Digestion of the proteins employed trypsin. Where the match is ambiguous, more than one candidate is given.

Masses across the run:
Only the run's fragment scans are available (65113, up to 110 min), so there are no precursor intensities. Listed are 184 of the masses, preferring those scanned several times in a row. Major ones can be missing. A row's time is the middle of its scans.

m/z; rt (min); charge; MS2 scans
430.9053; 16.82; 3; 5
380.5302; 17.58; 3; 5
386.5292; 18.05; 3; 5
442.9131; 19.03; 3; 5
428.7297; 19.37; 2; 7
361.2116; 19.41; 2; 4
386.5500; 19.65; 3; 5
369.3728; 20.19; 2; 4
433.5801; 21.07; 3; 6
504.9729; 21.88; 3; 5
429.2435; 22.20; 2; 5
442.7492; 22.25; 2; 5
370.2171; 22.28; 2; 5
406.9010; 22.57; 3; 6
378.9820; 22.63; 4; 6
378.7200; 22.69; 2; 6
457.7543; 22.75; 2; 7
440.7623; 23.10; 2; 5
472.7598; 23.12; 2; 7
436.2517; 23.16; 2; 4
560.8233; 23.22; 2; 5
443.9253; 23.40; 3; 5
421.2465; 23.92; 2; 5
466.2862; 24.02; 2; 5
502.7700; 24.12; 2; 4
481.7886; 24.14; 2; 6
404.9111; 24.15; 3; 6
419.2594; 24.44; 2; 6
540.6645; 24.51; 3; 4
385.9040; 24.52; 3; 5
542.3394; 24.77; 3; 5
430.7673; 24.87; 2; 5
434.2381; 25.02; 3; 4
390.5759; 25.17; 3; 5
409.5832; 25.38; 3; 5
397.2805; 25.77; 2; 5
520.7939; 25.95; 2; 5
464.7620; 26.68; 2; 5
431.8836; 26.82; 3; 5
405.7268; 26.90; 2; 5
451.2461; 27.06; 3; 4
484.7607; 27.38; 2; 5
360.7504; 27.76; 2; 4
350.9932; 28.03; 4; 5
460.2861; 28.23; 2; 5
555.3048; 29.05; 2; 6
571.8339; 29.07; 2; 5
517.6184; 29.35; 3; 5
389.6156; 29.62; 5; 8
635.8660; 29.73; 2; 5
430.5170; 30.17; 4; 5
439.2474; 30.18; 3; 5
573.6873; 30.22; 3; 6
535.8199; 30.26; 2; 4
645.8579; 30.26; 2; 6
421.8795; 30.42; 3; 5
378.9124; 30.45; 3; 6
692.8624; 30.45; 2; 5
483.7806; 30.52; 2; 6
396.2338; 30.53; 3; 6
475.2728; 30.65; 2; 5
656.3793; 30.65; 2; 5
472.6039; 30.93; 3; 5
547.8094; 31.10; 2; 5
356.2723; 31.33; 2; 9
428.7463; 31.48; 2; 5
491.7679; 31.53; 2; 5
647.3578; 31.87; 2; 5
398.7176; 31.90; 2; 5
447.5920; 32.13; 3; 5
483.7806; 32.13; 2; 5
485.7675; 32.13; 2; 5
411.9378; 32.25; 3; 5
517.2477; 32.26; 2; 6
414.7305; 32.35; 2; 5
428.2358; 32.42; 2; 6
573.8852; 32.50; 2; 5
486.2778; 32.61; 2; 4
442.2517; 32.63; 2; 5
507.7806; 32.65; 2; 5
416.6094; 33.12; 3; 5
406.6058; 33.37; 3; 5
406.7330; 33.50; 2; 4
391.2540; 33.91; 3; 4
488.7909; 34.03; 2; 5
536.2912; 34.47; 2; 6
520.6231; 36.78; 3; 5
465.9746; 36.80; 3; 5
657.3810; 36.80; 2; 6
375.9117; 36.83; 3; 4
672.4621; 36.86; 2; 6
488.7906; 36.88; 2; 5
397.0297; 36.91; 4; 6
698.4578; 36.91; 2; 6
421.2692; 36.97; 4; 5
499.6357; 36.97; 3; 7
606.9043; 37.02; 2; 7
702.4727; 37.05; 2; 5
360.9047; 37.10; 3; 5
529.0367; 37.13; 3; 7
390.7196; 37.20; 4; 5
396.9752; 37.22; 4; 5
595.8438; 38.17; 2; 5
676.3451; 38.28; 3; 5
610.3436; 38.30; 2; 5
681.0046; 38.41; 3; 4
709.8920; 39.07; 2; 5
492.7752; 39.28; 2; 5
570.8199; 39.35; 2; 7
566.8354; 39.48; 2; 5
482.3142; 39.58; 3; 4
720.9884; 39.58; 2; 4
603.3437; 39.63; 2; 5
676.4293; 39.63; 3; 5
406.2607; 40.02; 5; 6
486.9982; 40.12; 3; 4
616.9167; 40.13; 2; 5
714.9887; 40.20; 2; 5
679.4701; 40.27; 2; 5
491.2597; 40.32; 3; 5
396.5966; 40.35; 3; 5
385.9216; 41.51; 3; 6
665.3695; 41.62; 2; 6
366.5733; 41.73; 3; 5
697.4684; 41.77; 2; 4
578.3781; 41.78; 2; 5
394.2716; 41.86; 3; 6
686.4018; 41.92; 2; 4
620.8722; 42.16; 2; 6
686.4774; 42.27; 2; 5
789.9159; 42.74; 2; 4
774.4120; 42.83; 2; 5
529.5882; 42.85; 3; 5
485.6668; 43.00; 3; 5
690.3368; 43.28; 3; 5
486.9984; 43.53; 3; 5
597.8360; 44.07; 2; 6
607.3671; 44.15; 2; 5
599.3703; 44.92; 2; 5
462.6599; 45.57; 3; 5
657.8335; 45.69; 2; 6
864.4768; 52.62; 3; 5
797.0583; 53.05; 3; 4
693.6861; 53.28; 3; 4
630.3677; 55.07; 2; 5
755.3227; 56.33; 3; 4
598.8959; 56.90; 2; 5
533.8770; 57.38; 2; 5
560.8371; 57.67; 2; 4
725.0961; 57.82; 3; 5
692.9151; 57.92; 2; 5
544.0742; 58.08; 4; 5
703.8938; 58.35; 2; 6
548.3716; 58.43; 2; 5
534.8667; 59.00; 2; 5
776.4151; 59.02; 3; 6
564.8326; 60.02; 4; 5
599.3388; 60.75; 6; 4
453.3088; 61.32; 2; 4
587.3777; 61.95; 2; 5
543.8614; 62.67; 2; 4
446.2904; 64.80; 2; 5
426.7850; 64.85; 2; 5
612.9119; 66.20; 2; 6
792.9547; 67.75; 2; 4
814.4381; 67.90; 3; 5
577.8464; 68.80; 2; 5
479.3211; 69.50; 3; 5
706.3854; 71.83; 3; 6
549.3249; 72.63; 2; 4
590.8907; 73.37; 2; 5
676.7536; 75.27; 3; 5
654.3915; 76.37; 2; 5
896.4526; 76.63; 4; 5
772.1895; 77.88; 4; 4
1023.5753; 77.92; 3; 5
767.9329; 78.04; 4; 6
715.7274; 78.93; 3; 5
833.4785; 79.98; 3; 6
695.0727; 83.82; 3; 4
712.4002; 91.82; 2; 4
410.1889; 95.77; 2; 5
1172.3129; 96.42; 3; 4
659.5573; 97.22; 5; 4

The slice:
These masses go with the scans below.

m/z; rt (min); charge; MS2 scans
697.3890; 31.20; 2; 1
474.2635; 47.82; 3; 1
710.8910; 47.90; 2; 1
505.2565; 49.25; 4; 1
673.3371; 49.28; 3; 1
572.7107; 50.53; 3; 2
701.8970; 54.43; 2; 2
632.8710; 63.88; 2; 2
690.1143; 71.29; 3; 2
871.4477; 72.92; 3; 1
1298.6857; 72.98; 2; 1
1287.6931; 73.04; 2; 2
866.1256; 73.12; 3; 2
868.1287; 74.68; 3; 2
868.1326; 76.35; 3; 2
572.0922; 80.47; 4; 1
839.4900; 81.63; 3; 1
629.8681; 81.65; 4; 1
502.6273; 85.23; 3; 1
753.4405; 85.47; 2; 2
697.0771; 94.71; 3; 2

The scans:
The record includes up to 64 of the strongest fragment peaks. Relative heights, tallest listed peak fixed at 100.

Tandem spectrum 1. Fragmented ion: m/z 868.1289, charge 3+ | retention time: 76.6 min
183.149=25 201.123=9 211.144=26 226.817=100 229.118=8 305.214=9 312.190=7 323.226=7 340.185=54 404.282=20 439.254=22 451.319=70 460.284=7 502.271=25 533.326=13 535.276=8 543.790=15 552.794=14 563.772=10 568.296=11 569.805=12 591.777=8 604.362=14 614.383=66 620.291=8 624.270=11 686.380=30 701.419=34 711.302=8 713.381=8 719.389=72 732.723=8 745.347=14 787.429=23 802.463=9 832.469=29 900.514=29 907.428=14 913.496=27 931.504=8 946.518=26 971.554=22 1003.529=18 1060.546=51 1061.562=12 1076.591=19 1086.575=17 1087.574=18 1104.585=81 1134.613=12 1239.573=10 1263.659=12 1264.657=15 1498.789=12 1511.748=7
Fragment annotation:
mz,ion
183.149,int. PI-CO
201.123,int. DL-CO
211.144,int. PI
229.118,int. DL
305.214,tag ion
312.190,int. TPI
340.185,int. PIE
404.282,b1
439.254,int. PIEV
451.319,y1
533.326,b2
568.296,int. PIEVE
604.362,b3
614.383,y2
701.419,y3
719.389,b4
802.463,y4
832.469,b5
913.496,y5-H2O
931.504,y5
946.518,b6
1003.529,b7
1060.546,y6
1076.591,a8
1086.575,b8-H2O
1087.574,b8-H2O+i
1104.585,b8
1498.789,y10
Candidate peptides:
1. (tmtpro)-VEADLNGTPIEVET(fo)TSYK(tmtpro) - good

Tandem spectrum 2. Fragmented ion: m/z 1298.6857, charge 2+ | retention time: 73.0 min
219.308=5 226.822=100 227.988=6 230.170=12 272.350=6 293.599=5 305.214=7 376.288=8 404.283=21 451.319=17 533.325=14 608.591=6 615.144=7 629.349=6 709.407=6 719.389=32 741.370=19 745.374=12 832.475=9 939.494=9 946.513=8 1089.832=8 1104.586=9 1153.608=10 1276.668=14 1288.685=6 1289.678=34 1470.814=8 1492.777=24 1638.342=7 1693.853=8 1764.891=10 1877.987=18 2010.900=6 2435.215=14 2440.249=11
Relative to scan 1, this peptide measures about 6.01 Da lighter. The peaks in common include that scan's b1, b2, b4, b5, b6, b8 and y1. Shifted by that mass: that scan's y10 to 1492.777.
Fragment annotation:
mz,ion
305.214,tag ion
376.288,a1
404.283,b1
451.319,y1
533.325,b2
719.389,b4
832.475,b5
939.494,y14²⁺
946.513,b6
1104.586,b8
1153.608,y7
1289.678,precursor-H2O²⁺
1492.777,y10
1693.853,b13
1764.891,y13
1877.987,y14
Candidate peptides:
1. (tmtpro)-VEADLNGTPIEVETTSYK(tmtpro) with a sodium ion in place of a proton (+21.982 Da); the site is not settled - good

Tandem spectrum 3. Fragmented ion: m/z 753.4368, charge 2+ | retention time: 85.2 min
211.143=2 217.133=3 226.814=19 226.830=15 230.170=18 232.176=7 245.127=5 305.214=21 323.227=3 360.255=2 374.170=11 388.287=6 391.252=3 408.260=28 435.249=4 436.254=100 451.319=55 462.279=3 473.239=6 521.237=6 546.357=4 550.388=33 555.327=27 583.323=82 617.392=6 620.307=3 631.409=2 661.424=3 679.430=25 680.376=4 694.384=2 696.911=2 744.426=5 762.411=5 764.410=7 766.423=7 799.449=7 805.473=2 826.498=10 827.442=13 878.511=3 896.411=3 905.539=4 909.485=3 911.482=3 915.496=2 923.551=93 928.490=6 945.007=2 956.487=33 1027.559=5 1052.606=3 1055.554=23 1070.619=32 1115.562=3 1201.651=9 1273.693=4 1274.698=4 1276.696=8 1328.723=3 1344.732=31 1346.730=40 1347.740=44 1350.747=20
Fragment annotation:
mz,ion
217.133,int. FP-CO
245.127,int. FP
305.214,tag ion
374.170,int. PFE
408.260,a1
436.254,b1
451.319,y1
462.279,y5²⁺
473.239,int. PFEV
521.237,int. FPFE
550.388,y2
555.327,a2
583.323,b2
661.424,y3-H2O
679.430,y3
680.376,b3
744.426,precursor-H2O²⁺
799.449,a4
826.498,y4
827.442,b4
905.539,y5-H2O
923.551,y5
928.490,a5
956.487,b5
1027.559,a6
1052.606,y6-H2O
1055.554,b6
1070.619,y6
Candidate peptides:
1. (tmtpro)-MFPFEVK(tmtpro) - firm

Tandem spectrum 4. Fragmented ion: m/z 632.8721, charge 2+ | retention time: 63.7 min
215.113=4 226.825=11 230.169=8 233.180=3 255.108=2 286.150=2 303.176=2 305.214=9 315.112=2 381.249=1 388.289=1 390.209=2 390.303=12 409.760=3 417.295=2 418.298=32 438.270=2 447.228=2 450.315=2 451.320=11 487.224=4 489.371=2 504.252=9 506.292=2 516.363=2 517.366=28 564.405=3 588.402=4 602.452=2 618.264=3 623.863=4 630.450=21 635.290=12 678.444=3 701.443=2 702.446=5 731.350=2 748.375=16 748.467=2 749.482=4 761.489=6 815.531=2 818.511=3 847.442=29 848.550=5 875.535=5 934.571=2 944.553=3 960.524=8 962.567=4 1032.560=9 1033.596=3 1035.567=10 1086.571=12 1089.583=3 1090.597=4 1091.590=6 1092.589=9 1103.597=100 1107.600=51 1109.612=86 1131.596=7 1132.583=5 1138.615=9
Fragment annotation:
mz,ion
215.113,y2-NH3
286.150,y3-NH3
303.176,y3
305.214,tag ion
390.209,y4
390.303,a1
418.298,b1
447.228,y5
487.224,y6-NH3
489.371,a2
504.252,y6
517.366,b2
602.452,a3
618.264,y7-NH3
623.863,precursor-H2O²⁺
630.450,b3
635.290,y7
731.350,y8-NH3
748.375,y8
761.489,b4
818.511,b5
847.442,y9
875.535,b6
934.571,a7
944.553,b7-H2O
962.567,b7
1033.596,b8
Candidate peptides:
1. (tmtpro)-LVIMGGSAGR - firm

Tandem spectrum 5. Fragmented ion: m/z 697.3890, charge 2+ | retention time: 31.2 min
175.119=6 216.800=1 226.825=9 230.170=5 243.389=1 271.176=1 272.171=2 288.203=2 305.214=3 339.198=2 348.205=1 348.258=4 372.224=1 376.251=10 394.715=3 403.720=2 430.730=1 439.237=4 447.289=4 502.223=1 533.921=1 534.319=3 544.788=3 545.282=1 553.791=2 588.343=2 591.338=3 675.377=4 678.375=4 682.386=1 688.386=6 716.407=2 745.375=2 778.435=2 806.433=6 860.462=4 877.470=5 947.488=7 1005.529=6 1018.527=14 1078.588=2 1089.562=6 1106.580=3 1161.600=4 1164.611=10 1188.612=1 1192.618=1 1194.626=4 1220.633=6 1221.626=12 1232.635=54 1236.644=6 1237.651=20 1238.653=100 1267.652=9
Fragment annotation:
mz,ion
175.119,y1
271.176,y2-NH3
288.203,y2
305.214,tag ion
348.258,a1
372.224,y3-NH3
376.251,b1
430.730,y8²⁺
447.289,b2
534.319,b3
588.343,y5
591.338,b4
678.375,b5
688.386,precursor-H2O²⁺
716.407,y6
778.435,a6
806.433,b6
860.462,y8
877.470,b7
947.488,y9
1005.529,b8
1018.527,y10
1089.562,b9-NH3
1106.580,b9
Candidate peptides:
1. (tmtpro)-AASGSQAQTLR - firm

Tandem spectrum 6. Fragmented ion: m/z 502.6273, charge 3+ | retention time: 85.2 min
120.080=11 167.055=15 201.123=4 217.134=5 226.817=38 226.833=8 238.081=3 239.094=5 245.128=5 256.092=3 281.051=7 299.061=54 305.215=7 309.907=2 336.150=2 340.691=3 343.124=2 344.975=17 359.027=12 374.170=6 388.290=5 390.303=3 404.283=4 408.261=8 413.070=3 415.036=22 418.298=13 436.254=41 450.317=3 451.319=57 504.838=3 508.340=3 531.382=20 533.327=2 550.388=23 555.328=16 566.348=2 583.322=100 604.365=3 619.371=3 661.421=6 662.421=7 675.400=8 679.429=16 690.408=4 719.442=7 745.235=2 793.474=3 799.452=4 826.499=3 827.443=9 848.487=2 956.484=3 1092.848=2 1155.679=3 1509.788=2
Same neutral mass as scan 3, in a different charge state and at about the same time. Recurring here: scan 3's b1, b2, b4, b5, y1, y2, y3 and y4.
Fragment annotation:
mz,ion
120.080,imm F
217.134,int. FP-CO
245.128,int. FP
305.215,tag ion
374.170,int. PFE
408.261,a1
436.254,b1
451.319,y1
550.388,y2
555.328,a2
583.322,b2
661.421,y3-H2O
679.429,y3
799.452,a4
826.499,y4
827.443,b4
956.484,b5
Candidate peptides:
1. (tmtpro)-MFPFEVK(tmtpro) - firm

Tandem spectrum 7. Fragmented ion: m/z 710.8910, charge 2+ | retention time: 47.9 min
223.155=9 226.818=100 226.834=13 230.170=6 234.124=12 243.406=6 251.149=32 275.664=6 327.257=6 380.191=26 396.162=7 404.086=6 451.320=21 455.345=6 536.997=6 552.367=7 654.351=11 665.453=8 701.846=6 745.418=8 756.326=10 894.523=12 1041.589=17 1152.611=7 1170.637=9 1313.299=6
Fragment annotation:
mz,ion
223.155,a2
251.149,b2
380.191,b3
451.320,y1
552.367,y2
654.351,y9²⁺
665.453,y3
756.326,b7
894.523,y6
1041.589,y7
1152.611,y8-H2O
1170.637,y8
Candidate peptides:
1. LHEFGGDITK(tmtpro) - firm

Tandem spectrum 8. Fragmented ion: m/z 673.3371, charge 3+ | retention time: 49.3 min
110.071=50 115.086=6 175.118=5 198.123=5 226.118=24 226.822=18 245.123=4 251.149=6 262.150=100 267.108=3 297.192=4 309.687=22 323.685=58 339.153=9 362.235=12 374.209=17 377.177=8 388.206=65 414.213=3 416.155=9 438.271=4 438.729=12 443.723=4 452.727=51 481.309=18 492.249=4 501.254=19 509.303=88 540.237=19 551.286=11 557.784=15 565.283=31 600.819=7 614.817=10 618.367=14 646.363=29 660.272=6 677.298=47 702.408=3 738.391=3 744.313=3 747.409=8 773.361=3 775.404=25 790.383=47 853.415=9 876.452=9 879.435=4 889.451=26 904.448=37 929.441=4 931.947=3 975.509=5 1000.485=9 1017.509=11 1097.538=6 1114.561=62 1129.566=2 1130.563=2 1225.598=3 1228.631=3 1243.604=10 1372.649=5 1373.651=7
Fragment annotation:
mz,ion
110.071,imm H
175.118,y1
198.123,int. PQ-CO
226.118,int. PQ
245.123,y2-NH3
251.149,int. LH
262.150,y2
267.108,int. HE
323.685,b3²⁺
339.153,y5²⁺
362.235,b1
377.177,y3
388.206,b4²⁺
414.213,int. LHY
416.155,int. HYD
438.271,int. PQVL
443.723,b5-H2O²⁺
452.727,b5²⁺
481.309,a2
492.249,b6-H2O²⁺
501.254,b6²⁺
509.303,b2
540.237,y4
557.784,y9²⁺
565.283,b7²⁺
614.817,b8²⁺
618.367,a3
646.363,b3
660.272,y5-NH3
677.298,y5
738.391,int. PQVLHY
747.409,a4
773.361,y6-NH3
775.404,b4
790.383,y6
876.452,a5
889.451,y7
904.448,b5
1000.485,y8-NH3
1017.509,y8
1097.538,y9-NH3
1114.561,y9
1129.566,b7
1130.563,b7+i
1225.598,y10-H2O
1228.631,b8
1243.604,y10
1372.649,y11
1373.651,y11+i
Candidate peptides:
1. (tmtpro)-GFHEEPQVLHYDSR - firm

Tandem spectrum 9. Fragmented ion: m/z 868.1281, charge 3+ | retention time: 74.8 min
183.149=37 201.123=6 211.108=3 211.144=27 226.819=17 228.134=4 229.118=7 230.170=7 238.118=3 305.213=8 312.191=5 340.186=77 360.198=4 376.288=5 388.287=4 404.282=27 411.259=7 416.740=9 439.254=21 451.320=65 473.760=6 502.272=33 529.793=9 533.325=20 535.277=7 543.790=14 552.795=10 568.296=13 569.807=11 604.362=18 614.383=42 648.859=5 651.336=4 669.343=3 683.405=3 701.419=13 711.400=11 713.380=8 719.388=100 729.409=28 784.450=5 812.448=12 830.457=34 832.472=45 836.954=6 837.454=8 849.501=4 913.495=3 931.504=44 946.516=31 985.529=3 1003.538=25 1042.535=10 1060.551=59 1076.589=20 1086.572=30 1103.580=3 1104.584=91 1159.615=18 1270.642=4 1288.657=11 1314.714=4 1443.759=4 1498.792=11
Same precursor as scan 1, but 2 min earlier. A modification may sit on another residue here, which would move the fragments between the two sites. Shared peaks include that scan's b6, b7, b8, y1, y2, y5, y6 and y10.
Fragment annotation:
mz,ion
183.149,int. PI-CO
201.123,int. DL-CO
211.144,int. PI
228.134,int. LN
229.118,int. DL
305.213,tag ion
312.191,int. TPI
340.186,int. PIE
376.288,a1
404.282,b1
439.254,int. PIEV
451.320,y1
533.325,b2
568.296,int. PIEVE
604.362,b3
614.383,y2
669.343,int. PIEVET
711.400,y3-H2O
719.388,b4
729.409,y3
812.448,y4-H2O
830.457,y4
832.472,b5
913.495,y5-H2O
931.504,y5
946.516,b6
985.529,b7-H2O
1003.538,b7
1042.535,y6-H2O
1060.551,y6
1076.589,a8
1086.572,b8-H2O
1104.584,b8
1159.615,y7
1270.642,y8-H2O
1288.657,y8
1314.714,b10
1443.759,b11
1498.792,y10
Candidate peptides:
1. (tmtpro)-VEADLNGTPIEVETTS(fo)YK(tmtpro) - fair
2. (tmtpro)-VEADLNGTPIEVETT(fo)SYK(tmtpro) - speculative
Localization is not certain.

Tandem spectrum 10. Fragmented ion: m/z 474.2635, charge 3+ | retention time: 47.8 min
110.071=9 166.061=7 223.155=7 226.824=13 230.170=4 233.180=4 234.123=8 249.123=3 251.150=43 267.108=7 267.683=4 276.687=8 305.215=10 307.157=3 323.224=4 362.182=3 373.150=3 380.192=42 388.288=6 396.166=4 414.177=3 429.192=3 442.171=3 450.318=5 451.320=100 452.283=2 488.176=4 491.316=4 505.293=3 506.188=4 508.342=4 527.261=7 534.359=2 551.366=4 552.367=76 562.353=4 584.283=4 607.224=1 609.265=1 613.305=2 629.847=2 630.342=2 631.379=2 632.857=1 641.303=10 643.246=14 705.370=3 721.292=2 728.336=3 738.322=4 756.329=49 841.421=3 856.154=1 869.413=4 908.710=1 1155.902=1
The same neutral mass as scan 7, in a different charge state and at about the same time. Recurring here: that scan's b2, b3, b7, y1 and y2.
Fragment annotation:
mz,ion
110.071,imm H
223.155,a2
251.150,b2
267.108,int. HE
267.683,y2-H2O²⁺
276.687,y2²⁺
305.215,tag ion
362.182,b3-H2O
380.192,b3
396.166,int. HEF-H2O
414.177,int. HEF
451.320,y1
527.261,b4
534.359,y2-H2O
552.367,y2
584.283,b5
613.305,a6
641.303,b6
728.336,a7
738.322,b7-H2O
756.329,b7
841.421,a8
869.413,b8
Candidate peptides:
1. LHEFGGDITK(tmtpro) - firm

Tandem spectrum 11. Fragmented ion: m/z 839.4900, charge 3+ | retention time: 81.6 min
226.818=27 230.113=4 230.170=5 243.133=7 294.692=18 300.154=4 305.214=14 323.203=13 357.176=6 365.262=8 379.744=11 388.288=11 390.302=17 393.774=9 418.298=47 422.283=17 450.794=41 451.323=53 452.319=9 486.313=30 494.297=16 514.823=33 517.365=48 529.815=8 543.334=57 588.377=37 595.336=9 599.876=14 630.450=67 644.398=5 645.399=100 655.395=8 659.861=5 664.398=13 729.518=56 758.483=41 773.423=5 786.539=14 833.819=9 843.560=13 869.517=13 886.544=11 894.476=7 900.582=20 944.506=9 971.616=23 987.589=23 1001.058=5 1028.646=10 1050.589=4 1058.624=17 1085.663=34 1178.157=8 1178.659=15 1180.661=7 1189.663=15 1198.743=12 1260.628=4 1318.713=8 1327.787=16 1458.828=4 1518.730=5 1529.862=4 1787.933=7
Fragment annotation:
mz,ion
230.113,int. TQ
243.133,int. LE
294.692,y2²⁺
300.154,int. GLE
305.214,tag ion
323.203,y3²⁺
357.176,int. GGLE
379.744,y4²⁺
390.302,a1
418.298,b1
451.323,y1
494.297,y6²⁺
517.365,b2
529.815,y7²⁺
588.377,y2
595.336,y8²⁺
630.450,b3
645.399,y3
659.861,y9²⁺
729.518,b4
758.483,y4
773.423,y12²⁺
786.539,b5
833.819,precursor-NH3³⁺
843.560,b6
869.517,y5-NH3
886.544,y5
894.476,y16²⁺
900.582,b7
971.616,b8
987.589,y6
1028.646,b9
1058.624,y7
1085.663,b10
1189.663,y8
1198.743,b11
1318.713,y9
1327.787,b12
1458.828,b13
1529.862,b14
1787.933,y16
Candidate peptides:
1. (tmtpro)-IVIVGGGAGGLEMATQLGHK(tmtpro) - firm

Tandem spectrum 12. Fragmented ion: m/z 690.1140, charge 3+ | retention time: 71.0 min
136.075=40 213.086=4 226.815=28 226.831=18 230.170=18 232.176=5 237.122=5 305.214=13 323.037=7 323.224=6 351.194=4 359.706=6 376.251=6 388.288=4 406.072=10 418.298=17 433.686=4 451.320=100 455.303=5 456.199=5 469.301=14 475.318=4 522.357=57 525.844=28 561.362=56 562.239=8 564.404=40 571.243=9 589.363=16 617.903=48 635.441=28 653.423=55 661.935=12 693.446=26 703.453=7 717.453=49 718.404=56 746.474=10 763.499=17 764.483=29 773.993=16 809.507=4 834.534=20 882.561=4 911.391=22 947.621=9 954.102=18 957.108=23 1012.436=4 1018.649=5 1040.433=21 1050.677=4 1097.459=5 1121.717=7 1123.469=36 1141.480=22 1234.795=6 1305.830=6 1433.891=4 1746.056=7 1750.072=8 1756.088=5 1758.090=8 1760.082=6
Fragment annotation:
mz,ion
305.214,tag ion
376.251,b1
451.320,y1
469.301,b3²⁺
522.357,y2
525.844,b4²⁺
561.362,b5²⁺
617.903,b6²⁺
635.441,y3
653.423,b7²⁺
717.453,b8²⁺
746.474,y4-NH3
763.499,y4
773.993,b9²⁺
809.507,b10²⁺
834.534,y5
947.621,y6
1018.649,y7
1050.677,b4
1121.717,b5
1234.795,b6
1305.830,b7
1433.891,b8
Candidate peptides:
1. (tmtpro)-AK(tmtpro)ELALAQIAK(tmtpro) - firm

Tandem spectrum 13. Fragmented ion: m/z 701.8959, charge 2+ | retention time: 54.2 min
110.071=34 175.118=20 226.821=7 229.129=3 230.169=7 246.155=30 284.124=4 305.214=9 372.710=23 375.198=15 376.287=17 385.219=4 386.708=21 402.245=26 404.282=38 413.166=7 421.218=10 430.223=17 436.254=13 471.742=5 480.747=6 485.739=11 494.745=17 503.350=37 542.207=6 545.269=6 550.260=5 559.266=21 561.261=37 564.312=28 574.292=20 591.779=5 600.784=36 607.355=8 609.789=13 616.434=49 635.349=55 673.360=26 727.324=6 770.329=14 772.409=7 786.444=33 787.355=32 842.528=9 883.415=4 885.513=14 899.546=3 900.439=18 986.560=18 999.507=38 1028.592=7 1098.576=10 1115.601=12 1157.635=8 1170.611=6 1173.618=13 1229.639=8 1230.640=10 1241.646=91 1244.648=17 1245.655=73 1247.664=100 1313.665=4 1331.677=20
Fragment annotation:
mz,ion
175.118,y1
229.129,y2-NH3
246.155,y2
284.124,int. PEG
305.214,tag ion
375.198,y3
376.287,a1
404.282,b1
413.166,int. PEGE
503.350,b2
542.207,int. PEGEE
561.261,y5
616.434,b3
770.329,y7-NH3
787.355,y7
842.528,b5
883.415,y8-NH3
899.546,b6
900.439,y8
999.507,y9
1028.592,b7
1157.635,b8
Candidate peptides:
1. (tmtpro)-VVLPEGEEAR - firm
Probable co-eluting peptide: (tmtpro)-MQAHSEETVIVGDNLR/3 at m/z 701.70, with y3 402.245, b2 564.312, y5 574.292, b3 635.349, y6 673.360, b4 772.409, y7 786.444, y8 885.513, y9 986.560, y10 1115.601, y11 1244.648, y12 1331.677

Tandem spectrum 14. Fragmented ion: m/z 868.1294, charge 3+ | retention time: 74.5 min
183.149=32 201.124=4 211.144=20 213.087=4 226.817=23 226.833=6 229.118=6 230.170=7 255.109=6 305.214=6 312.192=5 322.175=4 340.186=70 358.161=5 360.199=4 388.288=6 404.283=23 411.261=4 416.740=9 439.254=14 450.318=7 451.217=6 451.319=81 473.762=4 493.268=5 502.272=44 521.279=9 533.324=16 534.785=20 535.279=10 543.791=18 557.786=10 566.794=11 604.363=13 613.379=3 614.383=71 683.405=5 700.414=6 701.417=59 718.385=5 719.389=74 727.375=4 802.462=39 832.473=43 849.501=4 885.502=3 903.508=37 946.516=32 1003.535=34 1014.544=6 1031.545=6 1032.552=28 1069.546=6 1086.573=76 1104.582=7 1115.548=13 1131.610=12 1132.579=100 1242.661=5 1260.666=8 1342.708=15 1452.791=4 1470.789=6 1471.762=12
Same precursor as scan 1, but 2 min earlier. A modification may sit on another residue here, which would move the fragments between the two sites. The peaks in common include scan 1's b4, b5, b6, b7, y1, y2, y3 and y4.
Fragment annotation:
mz,ion
183.149,int. PI-CO
201.124,int. DL-CO
211.144,int. PI
229.118,int. DL
305.214,tag ion
322.175,int. T(fo)PI-H2O
340.186,int. T(fo)PI
358.161,int. EVE
404.283,b1
439.254,int. PIEV
451.319,y1
533.324,b2
604.363,b3
614.383,y2
683.405,y3-H2O
701.417,y3
719.389,b4
802.462,y4
832.473,b5
885.502,y5-H2O
903.508,y5
946.516,b6
1003.535,b7
1014.544,y6-H2O
1032.552,y6
1104.582,a8
1115.548,b8-NH3
1131.610,y7
1132.579,b8
1242.661,y8-H2O
1260.666,y8
1342.708,b10
1452.791,y10-H2O
1470.789,y10
1471.762,b11
Candidate peptides:
1. (tmtpro)-VEADLNGT(fo)PIEVETTSYK(tmtpro) - good

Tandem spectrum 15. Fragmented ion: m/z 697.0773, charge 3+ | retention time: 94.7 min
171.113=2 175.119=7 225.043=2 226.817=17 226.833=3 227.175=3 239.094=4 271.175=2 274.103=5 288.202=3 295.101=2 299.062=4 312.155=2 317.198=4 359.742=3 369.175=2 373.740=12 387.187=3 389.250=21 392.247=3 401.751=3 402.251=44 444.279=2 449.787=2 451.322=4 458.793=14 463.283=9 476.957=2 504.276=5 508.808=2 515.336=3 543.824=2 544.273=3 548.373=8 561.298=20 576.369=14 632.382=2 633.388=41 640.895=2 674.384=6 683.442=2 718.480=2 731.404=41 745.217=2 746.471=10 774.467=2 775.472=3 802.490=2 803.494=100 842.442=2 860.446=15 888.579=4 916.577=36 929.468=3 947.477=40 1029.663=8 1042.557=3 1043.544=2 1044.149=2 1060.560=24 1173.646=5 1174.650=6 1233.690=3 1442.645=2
Fragment annotation:
mz,ion
171.113,int. IG
175.119,y1
227.175,int. LL
271.175,y2-NH3
274.103,int. SEG
288.202,y2
387.187,int. LSEG
389.250,y3
392.247,b1
463.283,b2
504.276,y4
544.273,y5-NH3
548.373,a3
561.298,y5
576.369,b3
633.388,b4
674.384,y6
718.480,a5
731.404,y7
746.471,b5
803.494,b6
842.442,y8-H2O
860.446,y8
888.579,a7
916.577,b7
929.468,y9-H2O
947.477,y9
1029.663,b8
1042.557,y10-H2O
1043.544,y10-NH3
1060.560,y10
1173.646,y11
1174.650,y11+i
Candidate peptides:
1. (tmtpro)-SAIGLGLLLSEGIGDTLR - firm

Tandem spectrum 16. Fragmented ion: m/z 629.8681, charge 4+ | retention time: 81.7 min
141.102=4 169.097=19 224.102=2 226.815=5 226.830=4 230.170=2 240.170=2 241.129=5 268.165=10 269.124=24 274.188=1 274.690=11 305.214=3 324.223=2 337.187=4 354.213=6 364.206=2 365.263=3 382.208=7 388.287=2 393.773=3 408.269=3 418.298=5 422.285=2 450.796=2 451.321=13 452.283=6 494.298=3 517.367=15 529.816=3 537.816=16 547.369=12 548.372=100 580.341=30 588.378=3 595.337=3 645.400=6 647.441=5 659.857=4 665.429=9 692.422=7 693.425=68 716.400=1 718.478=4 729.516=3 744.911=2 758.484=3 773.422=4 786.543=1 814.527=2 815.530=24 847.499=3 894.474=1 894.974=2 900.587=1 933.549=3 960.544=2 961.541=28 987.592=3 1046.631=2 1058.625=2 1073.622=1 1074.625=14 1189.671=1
The same neutral mass as scan 11, at another charge and at about the same time. The peaks in common include that scan's y6²⁺, y7, y7²⁺, y8, y8²⁺, y9²⁺, y12²⁺ and y16²⁺.
Fragment annotation:
mz,ion
305.214,tag ion
418.298,b1
451.321,y1
494.298,y6²⁺
517.367,b2
529.816,y7²⁺
588.378,y2
595.337,y8²⁺
645.400,y3
659.857,y9²⁺
716.400,y10²⁺
729.516,b4
744.911,y11²⁺
758.484,y4
773.422,y12²⁺
786.543,b5
894.474,y16²⁺
894.974,y16²⁺+i
900.587,b7
987.592,y6
1058.625,y7
1189.671,y8
Candidate peptides:
1. (tmtpro)-IVIVGGGAGGLEMATQLGHK(tmtpro) - good
Probable co-eluting peptide: (tmtpro)-FQIPGNIPAVPK(tmtpro)/3 at m/z 630.39, with y2 548.372, b2 580.341, y3 647.441, b3 693.425, y4 718.478, y5 815.530, b5 847.499, b6 961.541, b7 1074.625

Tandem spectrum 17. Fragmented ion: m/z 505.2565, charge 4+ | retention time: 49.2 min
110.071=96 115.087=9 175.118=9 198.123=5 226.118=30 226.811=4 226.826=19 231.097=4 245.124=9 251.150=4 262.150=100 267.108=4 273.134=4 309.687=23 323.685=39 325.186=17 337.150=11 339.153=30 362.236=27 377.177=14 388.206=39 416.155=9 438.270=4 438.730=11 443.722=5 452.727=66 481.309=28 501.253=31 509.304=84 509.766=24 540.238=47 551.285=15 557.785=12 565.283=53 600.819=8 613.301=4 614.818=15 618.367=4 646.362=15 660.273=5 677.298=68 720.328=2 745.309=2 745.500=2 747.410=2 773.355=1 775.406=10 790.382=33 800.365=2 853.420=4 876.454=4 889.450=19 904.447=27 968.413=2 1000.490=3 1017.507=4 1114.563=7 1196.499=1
The same neutral mass as scan 8, in a different charge state and at about the same time. The peaks in common include scan 8's y4, y5, y5²⁺, y6, y7, y8, y9 and y9²⁺.
Fragment annotation:
mz,ion
110.071,imm H
175.118,y1
198.123,int. PQ-CO
226.118,int. PQ
245.124,y2-NH3
251.150,int. LH
262.150,y2
267.108,int. HE
323.685,b3²⁺
325.186,int. PQV
339.153,y5²⁺
362.236,b1
377.177,y3
388.206,b4²⁺
416.155,int. HYD
438.270,int. PQVL
443.722,b5-H2O²⁺
452.727,b5²⁺
481.309,a2
501.253,b6²⁺
509.304,b2
540.238,y4
557.785,y9²⁺
565.283,b7²⁺
613.301,y10-H2O²⁺
614.818,b8²⁺
618.367,a3
646.362,b3
660.273,y5-NH3
677.298,y5
747.410,a4
773.355,y6-NH3
775.406,b4
790.382,y6
876.454,a5
889.450,y7
904.447,b5
1000.490,y8-NH3
1017.507,y8
1114.563,y9
Candidate peptides:
1. (tmtpro)-GFHEEPQVLHYDSR - firm

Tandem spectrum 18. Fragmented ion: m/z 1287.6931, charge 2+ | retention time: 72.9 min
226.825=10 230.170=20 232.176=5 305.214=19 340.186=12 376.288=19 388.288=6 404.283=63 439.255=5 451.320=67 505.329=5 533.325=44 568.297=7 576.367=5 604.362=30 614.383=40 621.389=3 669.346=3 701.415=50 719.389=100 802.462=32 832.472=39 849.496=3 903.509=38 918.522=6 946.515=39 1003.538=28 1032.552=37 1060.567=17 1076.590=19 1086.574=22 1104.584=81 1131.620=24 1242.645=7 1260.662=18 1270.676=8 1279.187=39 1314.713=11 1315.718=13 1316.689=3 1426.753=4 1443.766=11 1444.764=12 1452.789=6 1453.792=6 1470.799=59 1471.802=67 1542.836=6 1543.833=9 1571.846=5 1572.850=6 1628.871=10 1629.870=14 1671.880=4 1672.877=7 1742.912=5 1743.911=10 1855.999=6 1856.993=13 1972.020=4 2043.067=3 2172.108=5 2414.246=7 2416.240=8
Relative to scan 2, the neutral mass is about 21.99 Da lighter. Recurring here: that scan's b1, b2, b4, b5, b6, b8 and y1. Shifted by that mass: that scan's b13 to 1671.880, y7 to 1131.620, y10 to 1470.799, y13 to 1742.912, y14 to 1855.999.
Fragment annotation:
mz,ion
305.214,tag ion
340.186,int. PIE
376.288,a1
404.283,b1
439.255,int. PIEV
451.320,y1
505.329,a2
533.325,b2
568.297,int. PIEVE
576.367,a3
604.362,b3
614.383,y2
669.346,int. PIEVET
701.415,y3
719.389,b4
802.462,y4
832.472,b5
903.509,y5
918.522,a6
946.515,b6
1003.538,b7
1032.552,y6
1076.590,a8
1086.574,b8-H2O
1104.584,b8
1131.620,y7
1242.645,y8-H2O
1260.662,y8
1279.187,precursor-NH3²⁺
1314.713,b10
1315.718,b10+i
1443.766,b11
1444.764,b11+i
1452.789,y10-H2O
1453.792,y10-H2O+i
1470.799,y10
1471.802,y10+i
1542.836,b12
1543.833,b12+i
1571.846,y11
1572.850,y11+i
1628.871,y12
1629.870,y12+i
1671.880,b13
1672.877,b13+i
1742.912,y13
1743.911,y13+i
1855.999,y14
Candidate peptides:
1. (tmtpro)-VEADLNGTPIEVETTSYK(tmtpro) - firm

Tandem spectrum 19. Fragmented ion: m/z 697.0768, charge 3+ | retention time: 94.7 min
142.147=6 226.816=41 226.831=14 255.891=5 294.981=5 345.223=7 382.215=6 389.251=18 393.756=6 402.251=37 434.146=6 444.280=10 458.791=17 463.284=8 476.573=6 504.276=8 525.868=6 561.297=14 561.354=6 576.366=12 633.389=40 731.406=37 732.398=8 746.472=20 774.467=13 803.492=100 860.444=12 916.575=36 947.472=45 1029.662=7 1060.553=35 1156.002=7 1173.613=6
The same precursor as scan 15 and at about the same time. The peaks in common include scan 15's b8, y3, y4, y5, y7, y8, y9 and y10.
Fragment annotation:
mz,ion
389.251,y3
463.284,b2
504.276,y4
561.297,y5
576.366,b3
633.389,b4
731.406,y7
746.472,b5
803.492,b6
860.444,y8
916.575,b7
947.472,y9
1029.662,b8
1060.553,y10
Candidate peptides:
1. (tmtpro)-SAIGLGLLLSEGIGDTLR - firm

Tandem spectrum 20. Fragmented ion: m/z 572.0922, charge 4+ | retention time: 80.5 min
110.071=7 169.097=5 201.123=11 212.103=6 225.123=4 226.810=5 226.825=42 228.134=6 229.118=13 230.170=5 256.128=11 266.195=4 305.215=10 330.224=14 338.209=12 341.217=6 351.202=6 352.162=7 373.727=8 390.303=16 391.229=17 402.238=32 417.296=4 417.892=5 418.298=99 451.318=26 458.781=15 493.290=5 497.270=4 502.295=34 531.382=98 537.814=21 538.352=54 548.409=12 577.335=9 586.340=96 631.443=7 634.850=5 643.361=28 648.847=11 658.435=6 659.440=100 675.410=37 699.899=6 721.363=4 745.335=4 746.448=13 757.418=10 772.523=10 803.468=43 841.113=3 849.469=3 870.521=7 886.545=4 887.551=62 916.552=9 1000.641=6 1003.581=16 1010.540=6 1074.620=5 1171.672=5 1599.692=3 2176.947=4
Fragment annotation:
mz,ion
110.071,imm H
169.097,int. PA
201.123,int. SI
212.103,int. NP
228.134,int. IN
229.118,int. ID
256.128,int. PAS
305.215,tag ion
338.209,y3²⁺
373.727,y4²⁺
390.303,a1
391.229,y9³⁺
402.238,y5²⁺
418.298,b1
451.318,y1
458.781,y6²⁺
493.290,y7-H2O²⁺
497.270,int. PASIGA
502.295,y7²⁺
531.382,b2
537.814,y8²⁺
538.352,y2
577.335,y9-H2O²⁺
586.340,y9²⁺
631.443,a3
634.850,y10-NH3²⁺
643.361,y10²⁺
659.440,b3
675.410,y3
699.899,y11²⁺
746.448,y4
757.418,y12²⁺
772.523,b4
803.468,y5
870.521,b5-NH3
887.551,b5
916.552,y6
1000.641,b6
1003.581,y7
1074.620,y8
1171.672,y9
Candidate peptides:
1. (tmtpro)-IIQIDINPASIGAHSK(tmtpro) - firm

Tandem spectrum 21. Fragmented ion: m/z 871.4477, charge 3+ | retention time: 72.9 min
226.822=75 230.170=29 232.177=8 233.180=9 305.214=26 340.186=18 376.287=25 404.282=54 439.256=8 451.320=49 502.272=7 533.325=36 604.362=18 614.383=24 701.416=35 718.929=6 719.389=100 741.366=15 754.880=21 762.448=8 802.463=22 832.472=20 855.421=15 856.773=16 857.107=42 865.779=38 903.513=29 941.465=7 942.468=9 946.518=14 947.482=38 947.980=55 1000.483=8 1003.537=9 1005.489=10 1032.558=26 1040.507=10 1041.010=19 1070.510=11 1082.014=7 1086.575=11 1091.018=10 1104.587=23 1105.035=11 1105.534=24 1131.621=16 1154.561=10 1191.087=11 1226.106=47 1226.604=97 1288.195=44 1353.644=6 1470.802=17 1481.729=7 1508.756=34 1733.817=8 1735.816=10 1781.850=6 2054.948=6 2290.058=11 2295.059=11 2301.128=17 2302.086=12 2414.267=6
Against scan 18, this peptide measures about 37.95 Da heavier. Shared peaks include scan 18's b8, y1, y2, y3, y4, y5, y6 and y7. Moved by the same mass: that scan's y10 to 1508.756.
Fragment annotation:
mz,ion
305.214,tag ion
376.287,a1
404.282,b1
451.320,y1
533.325,b2
604.362,b3
614.383,y2
701.416,y3
719.389,b4
754.880,y10²⁺
802.463,y4
832.472,b5
865.779,precursor-NH3³⁺
903.513,y5
946.518,b6
947.482,y14²⁺
947.980,y14²⁺+i
1003.537,b7
1032.558,y6
1040.507,y16²⁺
1041.010,y16²⁺+i
1086.575,b8-H2O
1104.587,b8
1105.035,y17²⁺
1105.534,y17²⁺+i
1131.621,y7
1508.756,y10
Candidate peptides:
1. (tmtpro)-VEADLNGTPIEVETTSYK(tmtpro) with a calcium ion in place of two protons (+37.947 Da); the site is not settled - good

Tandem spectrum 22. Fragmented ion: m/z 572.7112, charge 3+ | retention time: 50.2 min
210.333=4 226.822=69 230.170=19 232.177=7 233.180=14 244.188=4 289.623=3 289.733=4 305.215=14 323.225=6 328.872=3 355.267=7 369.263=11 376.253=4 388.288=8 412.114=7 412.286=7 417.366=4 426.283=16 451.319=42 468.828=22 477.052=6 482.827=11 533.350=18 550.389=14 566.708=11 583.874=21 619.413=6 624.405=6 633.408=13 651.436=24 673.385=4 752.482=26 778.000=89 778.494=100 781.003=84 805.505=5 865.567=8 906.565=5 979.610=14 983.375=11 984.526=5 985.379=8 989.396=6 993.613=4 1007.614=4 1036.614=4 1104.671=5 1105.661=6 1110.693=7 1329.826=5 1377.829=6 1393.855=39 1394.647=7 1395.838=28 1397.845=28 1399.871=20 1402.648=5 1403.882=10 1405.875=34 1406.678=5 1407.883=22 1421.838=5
Fragment annotation:
mz,ion
305.215,tag ion
369.263,b1²⁺
426.283,b2²⁺
451.319,y1
482.827,b3²⁺
533.350,b4²⁺
550.389,y2
566.708,precursor-H2O³⁺
583.874,b5²⁺
624.405,b6-H2O²⁺
633.408,b6²⁺
651.436,y3
752.482,y4
865.567,y5
979.610,y6
Candidate peptides:
1. (tmtpro)-K(tmtpro)NLTTVK(tmtpro) - firm

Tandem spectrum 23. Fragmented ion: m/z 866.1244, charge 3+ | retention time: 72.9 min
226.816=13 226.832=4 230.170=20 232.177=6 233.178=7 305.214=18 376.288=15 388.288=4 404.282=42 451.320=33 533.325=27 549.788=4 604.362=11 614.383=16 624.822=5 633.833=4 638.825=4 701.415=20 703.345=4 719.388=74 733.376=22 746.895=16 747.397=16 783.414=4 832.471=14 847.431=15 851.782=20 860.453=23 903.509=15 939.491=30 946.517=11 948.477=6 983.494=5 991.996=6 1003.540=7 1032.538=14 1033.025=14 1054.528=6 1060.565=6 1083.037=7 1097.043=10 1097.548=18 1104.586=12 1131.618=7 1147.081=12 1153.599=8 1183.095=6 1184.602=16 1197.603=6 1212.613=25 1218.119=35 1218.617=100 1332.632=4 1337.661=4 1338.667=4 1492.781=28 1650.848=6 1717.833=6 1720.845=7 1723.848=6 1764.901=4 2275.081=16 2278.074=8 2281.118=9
Same neutral mass as scan 2, in a different charge state and at about the same time. A modification may sit on another residue here, which would move the fragments between the two sites. Shared peaks include that scan's b4, b5, b6, b8, y1, y10, y13 and y14²⁺.
Fragment annotation:
mz,ion
305.214,tag ion
376.288,a1
404.282,b1
451.320,y1
533.325,b2
604.362,b3
614.383,y2
701.415,y3
719.388,b4
746.895,y10²⁺
747.397,y10²⁺+i
832.471,b5
860.453,precursor-NH3³⁺
903.509,y5
939.491,y14²⁺
946.517,b6
1003.540,b7
1097.043,y17²⁺
1097.548,y17²⁺+i
1104.586,b8
1131.618,y7
1184.602,b9-NH3
1492.781,y10
1650.848,y12
1764.901,y13
Candidate peptides:
1. (tmtpro)-VEADLNGTPIEVETTSYK(tmtpro) and a sodium ion in place of a proton (+21.982 Da), position not fixed by the fragments - good

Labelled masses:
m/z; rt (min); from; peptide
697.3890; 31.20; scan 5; (tmtpro)-AASGSQAQTLR
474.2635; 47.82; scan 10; LHEFGGDITK(tmtpro)
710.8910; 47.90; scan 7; LHEFGGDITK(tmtpro)
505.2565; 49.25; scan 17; (tmtpro)-GFHEEPQVLHYDSR
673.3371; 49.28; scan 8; (tmtpro)-GFHEEPQVLHYDSR
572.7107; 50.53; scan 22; (tmtpro)-K(tmtpro)NLTTVK(tmtpro)
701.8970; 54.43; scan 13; (tmtpro)-VVLPEGEEAR
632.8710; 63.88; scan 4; (tmtpro)-LVIMGGSAGR
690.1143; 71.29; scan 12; (tmtpro)-AK(tmtpro)ELALAQIAK(tmtpro)
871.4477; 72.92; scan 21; (tmtpro)-VEADLNGTPIEVETTSYK(tmtpro) with a calcium ion in place of two protons (+37.947 Da) (unlocalised)
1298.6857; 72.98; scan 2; (tmtpro)-VEADLNGTPIEVETTSYK(tmtpro) and a sodium ion in place of a proton (+21.982 Da), position not fixed by the fragments
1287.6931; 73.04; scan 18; (tmtpro)-VEADLNGTPIEVETTSYK(tmtpro)
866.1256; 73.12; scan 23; (tmtpro)-VEADLNGTPIEVETTSYK(tmtpro) and a sodium ion in place of a proton (+21.982 Da), position not fixed by the fragments
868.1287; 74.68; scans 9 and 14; (tmtpro)-VEADLNGT(fo)PIEVETTSYK(tmtpro)
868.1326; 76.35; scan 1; (tmtpro)-VEADLNGTPIEVET(fo)TSYK(tmtpro)
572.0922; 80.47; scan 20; (tmtpro)-IIQIDINPASIGAHSK(tmtpro)
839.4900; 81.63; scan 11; (tmtpro)-IVIVGGGAGGLEMATQLGHK(tmtpro)
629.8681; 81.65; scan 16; (tmtpro)-IVIVGGGAGGLEMATQLGHK(tmtpro)
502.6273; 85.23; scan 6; (tmtpro)-MFPFEVK(tmtpro)
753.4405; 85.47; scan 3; (tmtpro)-MFPFEVK(tmtpro)
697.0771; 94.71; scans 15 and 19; (tmtpro)-SAIGLGLLLSEGIGDTLR